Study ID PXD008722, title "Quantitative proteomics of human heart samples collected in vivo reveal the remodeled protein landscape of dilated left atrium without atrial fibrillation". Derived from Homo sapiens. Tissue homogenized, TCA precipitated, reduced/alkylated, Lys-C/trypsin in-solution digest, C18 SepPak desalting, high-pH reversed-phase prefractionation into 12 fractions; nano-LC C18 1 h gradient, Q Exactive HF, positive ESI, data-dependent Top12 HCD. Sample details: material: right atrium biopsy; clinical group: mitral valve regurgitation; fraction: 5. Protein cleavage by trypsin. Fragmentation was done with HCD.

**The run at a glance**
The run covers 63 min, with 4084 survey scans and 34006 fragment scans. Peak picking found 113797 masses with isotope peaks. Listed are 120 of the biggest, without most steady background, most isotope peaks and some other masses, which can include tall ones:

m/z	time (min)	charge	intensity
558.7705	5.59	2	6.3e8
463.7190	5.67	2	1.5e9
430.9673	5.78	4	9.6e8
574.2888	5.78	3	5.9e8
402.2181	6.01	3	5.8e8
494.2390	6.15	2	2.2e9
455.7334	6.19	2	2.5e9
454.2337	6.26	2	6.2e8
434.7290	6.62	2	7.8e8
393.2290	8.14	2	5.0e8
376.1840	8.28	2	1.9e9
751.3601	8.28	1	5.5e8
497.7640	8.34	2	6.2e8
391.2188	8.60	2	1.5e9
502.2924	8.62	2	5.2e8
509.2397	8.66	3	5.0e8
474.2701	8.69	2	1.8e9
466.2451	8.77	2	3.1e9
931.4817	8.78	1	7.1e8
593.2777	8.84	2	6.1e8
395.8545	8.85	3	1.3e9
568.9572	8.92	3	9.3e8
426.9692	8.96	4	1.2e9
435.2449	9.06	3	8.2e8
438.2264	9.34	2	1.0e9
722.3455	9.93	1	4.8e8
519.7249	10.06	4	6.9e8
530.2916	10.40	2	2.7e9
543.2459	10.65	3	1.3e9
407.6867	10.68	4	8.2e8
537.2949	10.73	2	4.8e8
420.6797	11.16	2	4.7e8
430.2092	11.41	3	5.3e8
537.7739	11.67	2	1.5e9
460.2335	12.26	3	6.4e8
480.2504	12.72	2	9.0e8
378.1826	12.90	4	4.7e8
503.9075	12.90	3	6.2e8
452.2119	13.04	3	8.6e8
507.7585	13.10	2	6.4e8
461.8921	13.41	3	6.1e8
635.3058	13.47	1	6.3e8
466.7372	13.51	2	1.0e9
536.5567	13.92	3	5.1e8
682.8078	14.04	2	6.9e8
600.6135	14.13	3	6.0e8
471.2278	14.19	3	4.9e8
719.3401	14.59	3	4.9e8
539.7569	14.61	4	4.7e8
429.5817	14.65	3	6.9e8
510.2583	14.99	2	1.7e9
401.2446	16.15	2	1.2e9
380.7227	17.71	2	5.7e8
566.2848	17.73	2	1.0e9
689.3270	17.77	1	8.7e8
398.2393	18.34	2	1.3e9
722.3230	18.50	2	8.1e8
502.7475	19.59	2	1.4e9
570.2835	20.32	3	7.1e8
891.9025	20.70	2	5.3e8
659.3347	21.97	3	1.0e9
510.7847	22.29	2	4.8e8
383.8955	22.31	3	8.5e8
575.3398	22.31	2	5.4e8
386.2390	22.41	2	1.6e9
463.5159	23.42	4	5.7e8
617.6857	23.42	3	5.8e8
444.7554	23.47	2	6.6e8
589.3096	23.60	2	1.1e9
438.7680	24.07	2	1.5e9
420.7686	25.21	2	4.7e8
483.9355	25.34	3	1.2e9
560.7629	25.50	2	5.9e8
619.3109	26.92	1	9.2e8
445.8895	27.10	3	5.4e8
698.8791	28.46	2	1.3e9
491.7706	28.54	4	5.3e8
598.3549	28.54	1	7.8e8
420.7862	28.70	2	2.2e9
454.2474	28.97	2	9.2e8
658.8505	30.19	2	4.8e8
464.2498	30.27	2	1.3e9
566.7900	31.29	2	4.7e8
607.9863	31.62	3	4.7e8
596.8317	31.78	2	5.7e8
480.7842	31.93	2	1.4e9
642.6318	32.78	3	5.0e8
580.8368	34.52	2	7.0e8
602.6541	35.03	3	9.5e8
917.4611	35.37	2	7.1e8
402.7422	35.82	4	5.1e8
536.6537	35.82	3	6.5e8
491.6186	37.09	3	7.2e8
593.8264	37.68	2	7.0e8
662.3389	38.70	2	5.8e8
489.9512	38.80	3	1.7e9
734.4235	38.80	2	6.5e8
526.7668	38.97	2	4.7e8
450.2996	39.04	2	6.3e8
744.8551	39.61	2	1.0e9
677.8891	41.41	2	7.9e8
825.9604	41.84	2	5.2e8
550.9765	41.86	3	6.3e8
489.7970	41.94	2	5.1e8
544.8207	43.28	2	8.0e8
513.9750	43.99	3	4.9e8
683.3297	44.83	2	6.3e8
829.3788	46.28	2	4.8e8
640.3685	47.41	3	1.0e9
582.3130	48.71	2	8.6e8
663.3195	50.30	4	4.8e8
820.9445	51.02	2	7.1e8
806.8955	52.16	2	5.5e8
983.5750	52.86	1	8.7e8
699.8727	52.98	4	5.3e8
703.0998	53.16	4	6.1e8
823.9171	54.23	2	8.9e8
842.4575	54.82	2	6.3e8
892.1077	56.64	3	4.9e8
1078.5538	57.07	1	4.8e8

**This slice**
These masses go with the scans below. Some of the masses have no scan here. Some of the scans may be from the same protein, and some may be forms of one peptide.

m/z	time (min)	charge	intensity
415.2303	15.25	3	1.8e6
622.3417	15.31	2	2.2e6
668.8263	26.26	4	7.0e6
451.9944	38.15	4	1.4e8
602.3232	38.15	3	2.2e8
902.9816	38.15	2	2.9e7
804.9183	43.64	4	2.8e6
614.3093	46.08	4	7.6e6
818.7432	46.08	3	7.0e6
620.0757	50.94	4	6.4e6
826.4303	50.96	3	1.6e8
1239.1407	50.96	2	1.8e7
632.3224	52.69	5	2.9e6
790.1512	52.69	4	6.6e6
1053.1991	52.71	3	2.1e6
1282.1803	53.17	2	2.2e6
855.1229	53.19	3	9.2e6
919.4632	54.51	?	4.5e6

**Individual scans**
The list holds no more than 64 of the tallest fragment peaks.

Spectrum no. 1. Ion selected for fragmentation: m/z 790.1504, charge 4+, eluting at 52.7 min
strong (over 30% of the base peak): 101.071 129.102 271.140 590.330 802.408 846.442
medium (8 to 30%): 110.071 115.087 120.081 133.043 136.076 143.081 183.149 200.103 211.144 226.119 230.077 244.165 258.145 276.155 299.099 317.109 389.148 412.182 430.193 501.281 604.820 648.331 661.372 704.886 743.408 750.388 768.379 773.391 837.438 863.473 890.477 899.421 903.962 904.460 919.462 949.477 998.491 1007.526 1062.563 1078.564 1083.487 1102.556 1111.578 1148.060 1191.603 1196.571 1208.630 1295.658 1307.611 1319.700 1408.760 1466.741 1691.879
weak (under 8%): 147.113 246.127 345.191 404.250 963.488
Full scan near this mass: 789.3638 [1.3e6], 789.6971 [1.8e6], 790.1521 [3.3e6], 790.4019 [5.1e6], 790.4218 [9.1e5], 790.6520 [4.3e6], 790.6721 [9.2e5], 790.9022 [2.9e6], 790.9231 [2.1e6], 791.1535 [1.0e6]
Possible sequences:
1. AAQIGAHTLSGAC(cam)LDPGAFKELFPDWKEK (confidence 99%)
From: Electron transfer flavoprotein-ubiquinone oxidoreductase, mitochondrial (ETFDH, Q16134)
Explained peaks: 147.113 -> y1 | 276.155 -> y2 | 404.250 -> y3 | 590.330 -> y4 | 802.408 -> y6 | 949.477 -> y7 | 1062.563 -> y8 | 1191.603 -> y9 | 1319.700 -> y10 | 1691.879 -> y14 | 846.442 -> y14(2+) | 903.962 -> y15(2+) | 1148.060 -> y20(2+) | 143.081 -> b2 | 271.140 -> b3 | 750.388 -> b8 | 863.473 -> b9 | 1007.526 -> b11 | 1078.564 -> b12 | 129.102 -> y1-H2O | 258.145 -> y2-H2O | 837.438 -> y14-H2O(2+) | 115.087 -> a2 | 200.103 -> int AQ | 226.119 -> int PGA | 389.148 -> int C(cam)LD | 501.281 -> int PGAFK | 101.071 -> Q immonium | 110.071 -> H immonium | 120.081 -> F immonium | 133.043 -> C(cam) immonium | 904.460 -> y15(2+) 13C

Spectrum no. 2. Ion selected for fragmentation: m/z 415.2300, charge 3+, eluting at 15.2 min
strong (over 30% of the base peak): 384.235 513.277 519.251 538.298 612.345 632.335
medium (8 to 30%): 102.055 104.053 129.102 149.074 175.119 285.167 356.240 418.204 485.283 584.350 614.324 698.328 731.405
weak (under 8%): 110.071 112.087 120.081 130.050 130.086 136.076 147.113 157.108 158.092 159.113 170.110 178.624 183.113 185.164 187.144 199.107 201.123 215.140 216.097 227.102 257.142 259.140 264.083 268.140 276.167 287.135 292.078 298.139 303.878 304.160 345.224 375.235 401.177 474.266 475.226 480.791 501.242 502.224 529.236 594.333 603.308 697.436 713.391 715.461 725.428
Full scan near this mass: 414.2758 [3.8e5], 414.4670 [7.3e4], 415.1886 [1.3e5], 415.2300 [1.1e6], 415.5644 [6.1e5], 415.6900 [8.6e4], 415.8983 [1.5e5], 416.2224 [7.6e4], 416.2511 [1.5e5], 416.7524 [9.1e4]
Possible sequences:
1. RQVEVLTNQ(deam)R (confidence 99%)
From: Desmin (DES, P17661)
Explained peaks: 175.119 -> y1 | 304.160 -> y2 | 418.204 -> y3 | 519.251 -> y4 | 632.335 -> y5 | 731.405 -> y6 | 285.167 -> b2 | 384.235 -> b3 | 513.277 -> b4 | 257.142 -> b4(2+) | 612.345 -> b5 | 725.428 -> b6 | 157.108 -> y1-H2O | 158.092 -> y1-NH3 | 287.135 -> y2-NH3 | 401.177 -> y3-NH3 | 501.242 -> y4-H2O | 502.224 -> y4-NH3 | 614.324 -> y5-H2O | 713.391 -> y6-H2O | 268.140 -> b2-NH3 | 594.333 -> b5-H2O | 356.240 -> a3 | 485.283 -> a4 | 584.350 -> a5 | 697.436 -> a6 | 187.144 -> int LT-CO | 215.140 -> int LT | 216.097 -> int TN | 102.055 -> E immonium | 112.087 -> R-NH3 immonium

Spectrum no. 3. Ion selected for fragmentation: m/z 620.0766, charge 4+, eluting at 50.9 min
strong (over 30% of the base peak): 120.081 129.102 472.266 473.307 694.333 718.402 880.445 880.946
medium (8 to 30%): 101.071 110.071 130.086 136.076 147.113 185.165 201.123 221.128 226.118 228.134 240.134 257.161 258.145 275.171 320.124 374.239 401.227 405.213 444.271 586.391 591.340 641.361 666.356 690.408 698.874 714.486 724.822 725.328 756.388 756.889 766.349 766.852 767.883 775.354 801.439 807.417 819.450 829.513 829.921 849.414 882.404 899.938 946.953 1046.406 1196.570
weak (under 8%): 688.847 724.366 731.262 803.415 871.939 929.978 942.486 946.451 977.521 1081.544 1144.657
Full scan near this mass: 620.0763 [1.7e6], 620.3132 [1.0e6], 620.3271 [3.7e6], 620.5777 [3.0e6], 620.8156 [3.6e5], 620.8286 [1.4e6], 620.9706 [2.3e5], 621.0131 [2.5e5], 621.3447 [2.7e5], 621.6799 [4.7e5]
Possible sequences:
1. INLPIQTYSALNFRETSPEQR (confidence 90%)
From: Desmin (DES, P17661)
Explained peaks: 688.847 -> y11(2+) | 724.366 -> y12(2+) | 767.883 -> y13(2+) | 849.414 -> y14(2+) | 899.938 -> y15(2+) | 228.134 -> b2 | 101.071 -> Q immonium | 120.081 -> F immonium | 136.076 -> Y immonium
Probably co-isolated: FDGILGMAYPR, charge 2, m/z 620.31; its peaks: 320.124 -> b3 | 694.333 -> y6 | 807.417 -> y7 | 977.521 -> y9

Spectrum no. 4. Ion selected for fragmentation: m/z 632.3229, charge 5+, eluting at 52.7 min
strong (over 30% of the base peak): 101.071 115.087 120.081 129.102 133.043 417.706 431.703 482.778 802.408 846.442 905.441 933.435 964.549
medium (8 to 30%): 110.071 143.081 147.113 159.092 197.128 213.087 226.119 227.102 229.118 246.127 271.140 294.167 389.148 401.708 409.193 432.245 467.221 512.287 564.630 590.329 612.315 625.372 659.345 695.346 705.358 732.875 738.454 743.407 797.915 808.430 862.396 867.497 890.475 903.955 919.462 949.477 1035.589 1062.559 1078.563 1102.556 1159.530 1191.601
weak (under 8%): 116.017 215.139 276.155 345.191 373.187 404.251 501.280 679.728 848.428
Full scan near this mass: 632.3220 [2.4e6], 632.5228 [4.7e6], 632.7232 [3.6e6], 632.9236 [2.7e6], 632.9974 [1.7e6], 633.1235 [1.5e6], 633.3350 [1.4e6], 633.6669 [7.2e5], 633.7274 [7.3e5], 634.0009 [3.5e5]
Same neutral mass as scan 1, at another charge and at about the same time. The peaks in common include scan 1's y3, y4, y6, y7, y8, y9, y14(2+) and y15(2+).
Possible sequences:
1. AAQIGAHTLSGAC(cam)LDPGAFKELFPDWKEK (confidence 99%)
From: Electron transfer flavoprotein-ubiquinone oxidoreductase, mitochondrial (ETFDH, Q16134)
Explained peaks: 147.113 -> y1 | 276.155 -> y2 | 404.251 -> y3 | 590.329 -> y4 | 705.358 -> y5 | 802.408 -> y6 | 401.708 -> y6(2+) | 949.477 -> y7 | 1062.559 -> y8 | 1191.601 -> y9 | 797.915 -> y13(2+) | 846.442 -> y14(2+) | 564.630 -> y14(3+) | 903.955 -> y15(2+) | 143.081 -> b2 | 271.140 -> b3 | 512.287 -> b6 | 432.245 -> b9(2+) | 1078.563 -> b12 | 129.102 -> y1-H2O | 115.087 -> a2 | 197.128 -> int TL-H2O | 213.087 -> int DP | 215.139 -> int TL | 226.119 -> int PGA | 229.118 -> int LD | 373.187 -> int PGAF | 389.148 -> int C(cam)LD | 501.280 -> int PGAFK | 101.071 -> Q immonium | 110.071 -> H immonium | 120.081 -> F immonium | 133.043 -> C(cam) immonium | 159.092 -> W immonium

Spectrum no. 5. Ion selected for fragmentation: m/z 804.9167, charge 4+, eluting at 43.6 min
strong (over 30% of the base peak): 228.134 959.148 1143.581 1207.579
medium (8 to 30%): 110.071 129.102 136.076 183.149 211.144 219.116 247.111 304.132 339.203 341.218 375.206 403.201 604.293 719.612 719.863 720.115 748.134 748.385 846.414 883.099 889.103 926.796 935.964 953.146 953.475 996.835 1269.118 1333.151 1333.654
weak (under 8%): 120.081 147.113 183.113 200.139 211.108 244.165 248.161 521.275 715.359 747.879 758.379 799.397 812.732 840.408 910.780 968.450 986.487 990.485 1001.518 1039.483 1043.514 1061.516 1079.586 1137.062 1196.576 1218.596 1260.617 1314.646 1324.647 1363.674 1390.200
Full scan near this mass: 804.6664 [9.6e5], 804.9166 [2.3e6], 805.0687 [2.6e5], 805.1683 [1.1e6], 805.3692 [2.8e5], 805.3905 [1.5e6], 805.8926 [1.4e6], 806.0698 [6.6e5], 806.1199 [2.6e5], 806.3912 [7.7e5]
Possible sequences:
1. INLPIQTYSALNFRETSPEQRGSEVHTK with an M+1 precursor (confidence 90%)
From: Desmin (DES, P17661)
Explained peaks: 147.113 -> y1 | 248.161 -> y2 | 521.275 -> y9(2+) | 1137.062 -> y20(2+) | 758.379 -> y20(3+) | 1218.596 -> y21(2+) | 812.732 -> y21(3+) | 1269.118 -> y22(2+) | 846.414 -> y22(3+) | 1333.151 -> y23(2+) | 889.103 -> y23(3+) | 926.796 -> y24(3+) | 959.148 -> y25(3+) | 719.612 -> y25(4+) | 996.835 -> y26(3+) | 747.879 -> y26(4+) | 228.134 -> b2 | 341.218 -> b3 | 129.102 -> y1-H2O | 1260.617 -> y22-NH3(2+) | 1324.647 -> y23-NH3(2+) | 211.108 -> b2-NH3 | 1143.581 -> b20-NH3(2+) | 200.139 -> a2 | 183.149 -> int LP-CO | 211.144 -> int LP | 339.203 -> int PIQ | 110.071 -> H immonium | 120.081 -> F immonium | 136.076 -> Y immonium | 719.863 -> y25(4+) 13C | 720.115 -> y25(4+) 13C2 | 748.134 -> y26(4+) 13C | 748.385 -> y26(4+) 13C2 | 1333.654 -> y23(2+) 13C

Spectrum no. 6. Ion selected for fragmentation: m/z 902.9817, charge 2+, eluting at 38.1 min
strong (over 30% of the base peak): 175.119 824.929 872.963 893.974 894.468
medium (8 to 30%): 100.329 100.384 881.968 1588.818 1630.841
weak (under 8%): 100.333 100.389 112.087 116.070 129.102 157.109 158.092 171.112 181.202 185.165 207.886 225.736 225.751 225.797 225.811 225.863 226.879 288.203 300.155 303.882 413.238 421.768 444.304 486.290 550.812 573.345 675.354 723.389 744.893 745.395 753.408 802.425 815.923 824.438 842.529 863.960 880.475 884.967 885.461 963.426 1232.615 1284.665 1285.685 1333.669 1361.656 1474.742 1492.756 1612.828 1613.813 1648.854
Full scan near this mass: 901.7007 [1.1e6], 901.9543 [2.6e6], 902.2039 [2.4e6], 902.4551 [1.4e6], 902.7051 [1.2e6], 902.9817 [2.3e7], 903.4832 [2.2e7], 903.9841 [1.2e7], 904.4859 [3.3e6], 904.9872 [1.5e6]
Possible sequences:
1. VAELYEEELRELRR (confidence 99%)
From: Desmin (DES, P17661)
Explained peaks: 175.119 -> y1 | 444.304 -> y3 | 573.345 -> y4 | 842.529 -> y6 | 486.290 -> y7(2+) | 550.812 -> y8(2+) | 753.408 -> y11(2+) | 171.112 -> b2 | 300.155 -> b3 | 413.238 -> b4 | 963.426 -> b8 | 1232.615 -> b10 | 1361.656 -> b11 | 1474.742 -> b12 | 1630.841 -> b13 | 815.923 -> b13(2+) | 157.109 -> y1-H2O | 158.092 -> y1-NH3 | 744.893 -> y11-NH3(2+) | 1612.828 -> b13-H2O | 1613.813 -> b13-NH3 | 1333.669 -> a11 | 893.974 -> precursor-H2O(2+) | 894.468 -> precursor-NH3(2+) | 112.087 -> R-NH3 immonium | 745.395 -> y11-NH3(2+) 13C

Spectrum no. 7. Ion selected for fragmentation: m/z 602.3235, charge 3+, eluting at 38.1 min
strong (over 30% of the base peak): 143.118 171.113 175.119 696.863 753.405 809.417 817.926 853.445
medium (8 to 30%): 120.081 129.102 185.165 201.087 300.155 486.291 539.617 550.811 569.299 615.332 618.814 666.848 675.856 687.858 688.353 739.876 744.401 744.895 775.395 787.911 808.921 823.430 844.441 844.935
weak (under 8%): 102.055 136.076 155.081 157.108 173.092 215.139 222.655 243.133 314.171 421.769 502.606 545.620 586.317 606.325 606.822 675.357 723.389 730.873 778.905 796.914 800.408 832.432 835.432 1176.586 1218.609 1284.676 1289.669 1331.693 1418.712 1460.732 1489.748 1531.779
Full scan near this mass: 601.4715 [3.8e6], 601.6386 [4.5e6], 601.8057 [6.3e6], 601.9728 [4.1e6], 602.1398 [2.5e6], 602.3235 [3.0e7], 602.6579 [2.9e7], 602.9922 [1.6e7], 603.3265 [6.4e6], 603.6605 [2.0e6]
The same neutral mass as scan 6, in a different charge state and at about the same time. Recurring here: scan 6's b2, b3, y1, y7(2+), y8(2+) and y11(2+).
Possible sequences:
1. VAELYEEELRELRR (confidence 99%)
From: Desmin (DES, P17661)
Explained peaks: 175.119 -> y1 | 222.655 -> y3(2+) | 421.769 -> y6(2+) | 486.291 -> y7(2+) | 550.811 -> y8(2+) | 615.332 -> y9(2+) | 696.863 -> y10(2+) | 753.405 -> y11(2+) | 502.606 -> y11(3+) | 817.926 -> y12(2+) | 545.620 -> y12(3+) | 853.445 -> y13(2+) | 569.299 -> y13(3+) | 171.113 -> b2 | 300.155 -> b3 | 157.108 -> y1-H2O | 606.325 -> y9-H2O(2+) | 606.822 -> y9-NH3(2+) | 687.858 -> y10-H2O(2+) | 688.353 -> y10-NH3(2+) | 744.401 -> y11-H2O(2+) | 744.895 -> y11-NH3(2+) | 808.921 -> y12-H2O(2+) | 809.417 -> y12-NH3(2+) | 844.441 -> y13-H2O(2+) | 844.935 -> y13-NH3(2+) | 143.118 -> a2 | 173.092 -> int AE-CO | 201.087 -> int AE | 215.139 -> int EL-CO | 243.133 -> int EL | 314.171 -> int AEL | 102.055 -> E immonium | 136.076 -> Y immonium

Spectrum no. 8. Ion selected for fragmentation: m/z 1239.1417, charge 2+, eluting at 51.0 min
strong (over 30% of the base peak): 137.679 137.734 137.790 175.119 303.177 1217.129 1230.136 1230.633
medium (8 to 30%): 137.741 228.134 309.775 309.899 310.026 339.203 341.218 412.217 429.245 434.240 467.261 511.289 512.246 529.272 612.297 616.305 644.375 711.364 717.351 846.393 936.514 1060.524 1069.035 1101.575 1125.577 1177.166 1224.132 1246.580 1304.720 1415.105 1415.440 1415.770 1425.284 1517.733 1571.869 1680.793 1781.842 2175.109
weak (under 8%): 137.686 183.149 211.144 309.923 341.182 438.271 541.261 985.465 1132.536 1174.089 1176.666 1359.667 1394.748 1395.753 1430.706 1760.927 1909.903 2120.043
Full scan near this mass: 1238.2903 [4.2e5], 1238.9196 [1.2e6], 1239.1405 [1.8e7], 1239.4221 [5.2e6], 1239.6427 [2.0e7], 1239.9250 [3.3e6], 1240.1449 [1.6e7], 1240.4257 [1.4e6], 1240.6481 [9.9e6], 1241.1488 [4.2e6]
Possible sequences:
1. INLPIQTYSALNFRETSPEQR (confidence 99%)
From: Desmin (DES, P17661)
Explained peaks: 175.119 -> y1 | 303.177 -> y2 | 529.272 -> y4 | 616.305 -> y5 | 717.351 -> y6 | 846.393 -> y7 | 1069.035 -> y18(2+) | 1125.577 -> y19(2+) | 228.134 -> b2 | 341.218 -> b3 | 438.271 -> b4 | 1760.927 -> b15 | 2175.109 -> b19 | 512.246 -> y4-NH3 | 985.465 -> y8-NH3 | 1132.536 -> y9-NH3 | 1246.580 -> y10-NH3 | 1359.667 -> y11-NH3 | 1430.706 -> y12-NH3 | 1517.733 -> y13-NH3 | 1680.793 -> y14-NH3 | 1781.842 -> y15-NH3 | 1909.903 -> y16-NH3 | 2120.043 -> y18-NH3 | 1060.524 -> y18-NH3(2+) | 1174.089 -> y20-NH3(2+) | 1230.136 -> precursor-H2O(2+) | 1230.633 -> precursor-NH3(2+) | 183.149 -> int LP-CO | 211.144 -> int LP | 339.203 -> int PIQ

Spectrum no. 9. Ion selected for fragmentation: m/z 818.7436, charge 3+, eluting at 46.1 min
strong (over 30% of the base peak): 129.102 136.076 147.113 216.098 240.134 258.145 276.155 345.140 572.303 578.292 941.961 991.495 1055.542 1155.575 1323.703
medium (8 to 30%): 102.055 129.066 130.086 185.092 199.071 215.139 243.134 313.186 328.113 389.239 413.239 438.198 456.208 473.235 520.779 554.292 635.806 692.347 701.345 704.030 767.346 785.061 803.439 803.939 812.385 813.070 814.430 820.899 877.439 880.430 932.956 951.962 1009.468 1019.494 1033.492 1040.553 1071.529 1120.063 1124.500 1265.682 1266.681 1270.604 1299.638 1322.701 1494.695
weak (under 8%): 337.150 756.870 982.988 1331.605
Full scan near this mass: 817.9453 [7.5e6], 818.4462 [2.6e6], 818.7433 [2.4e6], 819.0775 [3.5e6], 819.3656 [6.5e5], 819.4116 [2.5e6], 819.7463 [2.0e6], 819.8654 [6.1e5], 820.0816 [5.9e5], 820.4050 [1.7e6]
Possible sequences:
1. TNEKVELQELN(deam)DRFANYIEK (confidence 99%)
From: Desmin (DES, P17661)
Explained peaks: 147.113 -> y1 | 276.155 -> y2 | 389.239 -> y3 | 1040.553 -> y8 | 520.779 -> y8(2+) | 1155.575 -> y9 | 578.292 -> y9(2+) | 1270.604 -> y10 | 635.806 -> y10(2+) | 692.347 -> y11(2+) | 756.870 -> y12(2+) | 820.899 -> y13(2+) | 877.439 -> y14(2+) | 941.961 -> y15(2+) | 991.495 -> y16(2+) | 1055.542 -> y17(2+) | 704.030 -> y17(3+) | 1120.063 -> y18(2+) | 785.061 -> y19(3+) | 216.098 -> b2 | 345.140 -> b3 | 473.235 -> b4 | 572.303 -> b5 | 701.345 -> b6 | 814.430 -> b7 | 1071.529 -> b9 | 1299.638 -> b11 | 951.962 -> b16(2+) | 1033.492 -> b17(2+) | 129.102 -> y1-H2O | 130.086 -> y1-NH3 | 258.145 -> y2-H2O | 812.385 -> y13-NH3(2+) | 932.956 -> y15-H2O(2+) | 982.988 -> y16-NH3(2+) | 199.071 -> b2-NH3 | 328.113 -> b3-NH3 | 456.208 -> b4-NH3 | 554.292 -> b5-H2O | 813.070 -> precursor-NH3(3+) | 215.139 -> int EL-CO | 243.134 -> int EL | 102.055 -> E immonium | 136.076 -> Y immonium

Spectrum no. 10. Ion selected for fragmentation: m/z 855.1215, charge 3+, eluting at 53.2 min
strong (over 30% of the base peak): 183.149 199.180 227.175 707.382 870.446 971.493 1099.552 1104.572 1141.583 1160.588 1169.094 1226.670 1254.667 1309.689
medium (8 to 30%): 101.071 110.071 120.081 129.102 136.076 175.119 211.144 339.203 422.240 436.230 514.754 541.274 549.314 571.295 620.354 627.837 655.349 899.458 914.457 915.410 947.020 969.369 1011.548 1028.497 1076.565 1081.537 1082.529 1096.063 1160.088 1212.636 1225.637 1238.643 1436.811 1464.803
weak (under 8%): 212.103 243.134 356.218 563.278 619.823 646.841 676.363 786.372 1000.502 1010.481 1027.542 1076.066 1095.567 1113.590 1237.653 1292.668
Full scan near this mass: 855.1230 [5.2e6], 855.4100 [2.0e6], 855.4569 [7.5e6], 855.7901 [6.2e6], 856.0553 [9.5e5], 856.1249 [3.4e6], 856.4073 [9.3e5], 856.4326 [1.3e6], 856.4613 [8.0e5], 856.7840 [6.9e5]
Possible sequences:
1. LLEGEESRINLPIQTYSALNFR (confidence 99%)
From: Desmin (DES, P17661)
Explained peaks: 175.119 -> y1 | 436.230 -> y3 | 549.314 -> y4 | 620.354 -> y5 | 707.382 -> y6 | 870.446 -> y7 | 971.493 -> y8 | 1099.552 -> y9 | 1212.636 -> y10 | 1309.689 -> y11 | 655.349 -> y11(2+) | 947.020 -> y16(2+) | 1011.548 -> y17(2+) | 1076.066 -> y18(2+) | 1104.572 -> y19(2+) | 1169.094 -> y20(2+) | 1225.637 -> y21(2+) | 227.175 -> b2 | 356.218 -> b3 | 914.457 -> b8 | 1027.542 -> b9 | 1141.583 -> b10 | 571.295 -> b10(2+) | 1254.667 -> b11 | 627.837 -> b11(2+) | 676.363 -> b12(2+) | 1464.803 -> b13 | 1081.537 -> y9-H2O | 1082.529 -> y9-NH3 | 541.274 -> y9-H2O(2+) | 1292.668 -> y11-NH3 | 646.841 -> y11-NH3(2+) | 1095.567 -> y19-H2O(2+) | 1096.063 -> y19-NH3(2+) | 1160.088 -> y20-H2O(2+) | 1160.588 -> y20-NH3(2+) | 199.180 -> a2 | 1113.590 -> a10 | 1226.670 -> a11 | 1436.811 -> a13 | 183.149 -> int LP-CO | 211.144 -> int LP | 243.134 -> int LE | 339.203 -> int PIQ | 101.071 -> Q immonium | 120.081 -> F immonium | 136.076 -> Y immonium | 1076.565 -> y18(2+) 13C

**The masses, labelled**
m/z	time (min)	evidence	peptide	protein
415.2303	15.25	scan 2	RQVEVLTNQ(deam)R	DES
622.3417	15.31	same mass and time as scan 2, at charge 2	RQVEVLTNQ(deam)R	DES
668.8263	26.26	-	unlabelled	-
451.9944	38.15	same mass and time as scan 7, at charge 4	VAELYEEELRELRR	DES
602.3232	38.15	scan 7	VAELYEEELRELRR	DES
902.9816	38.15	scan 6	VAELYEEELRELRR	DES
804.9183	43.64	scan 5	INLPIQTYSALNFRETSPEQRGSEVHTK with an M+1 precursor	DES
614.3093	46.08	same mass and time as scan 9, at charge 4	TNEKVELQELN(deam)DRFANYIEK	DES
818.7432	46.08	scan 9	TNEKVELQELN(deam)DRFANYIEK	DES
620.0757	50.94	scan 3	INLPIQTYSALNFRETSPEQR	DES
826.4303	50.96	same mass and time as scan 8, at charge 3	INLPIQTYSALNFRETSPEQR	DES
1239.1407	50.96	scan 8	INLPIQTYSALNFRETSPEQR	DES
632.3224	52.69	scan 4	AAQIGAHTLSGAC(cam)LDPGAFKELFPDWKEK	ETFDH
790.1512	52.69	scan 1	AAQIGAHTLSGAC(cam)LDPGAFKELFPDWKEK	ETFDH
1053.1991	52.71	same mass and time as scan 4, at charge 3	AAQIGAHTLSGAC(cam)LDPGAFKELFPDWKEK	ETFDH
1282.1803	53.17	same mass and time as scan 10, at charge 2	LLEGEESRINLPIQTYSALNFR	DES
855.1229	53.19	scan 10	LLEGEESRINLPIQTYSALNFR	DES
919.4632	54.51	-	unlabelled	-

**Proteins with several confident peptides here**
- Scans 2, 3, 5, 6, 7, 8, 9 and 10: 6 peptides of Desmin (DES, P17661). These scans cover residues 106-125, 151-173 and 408-443 of its 470 residues.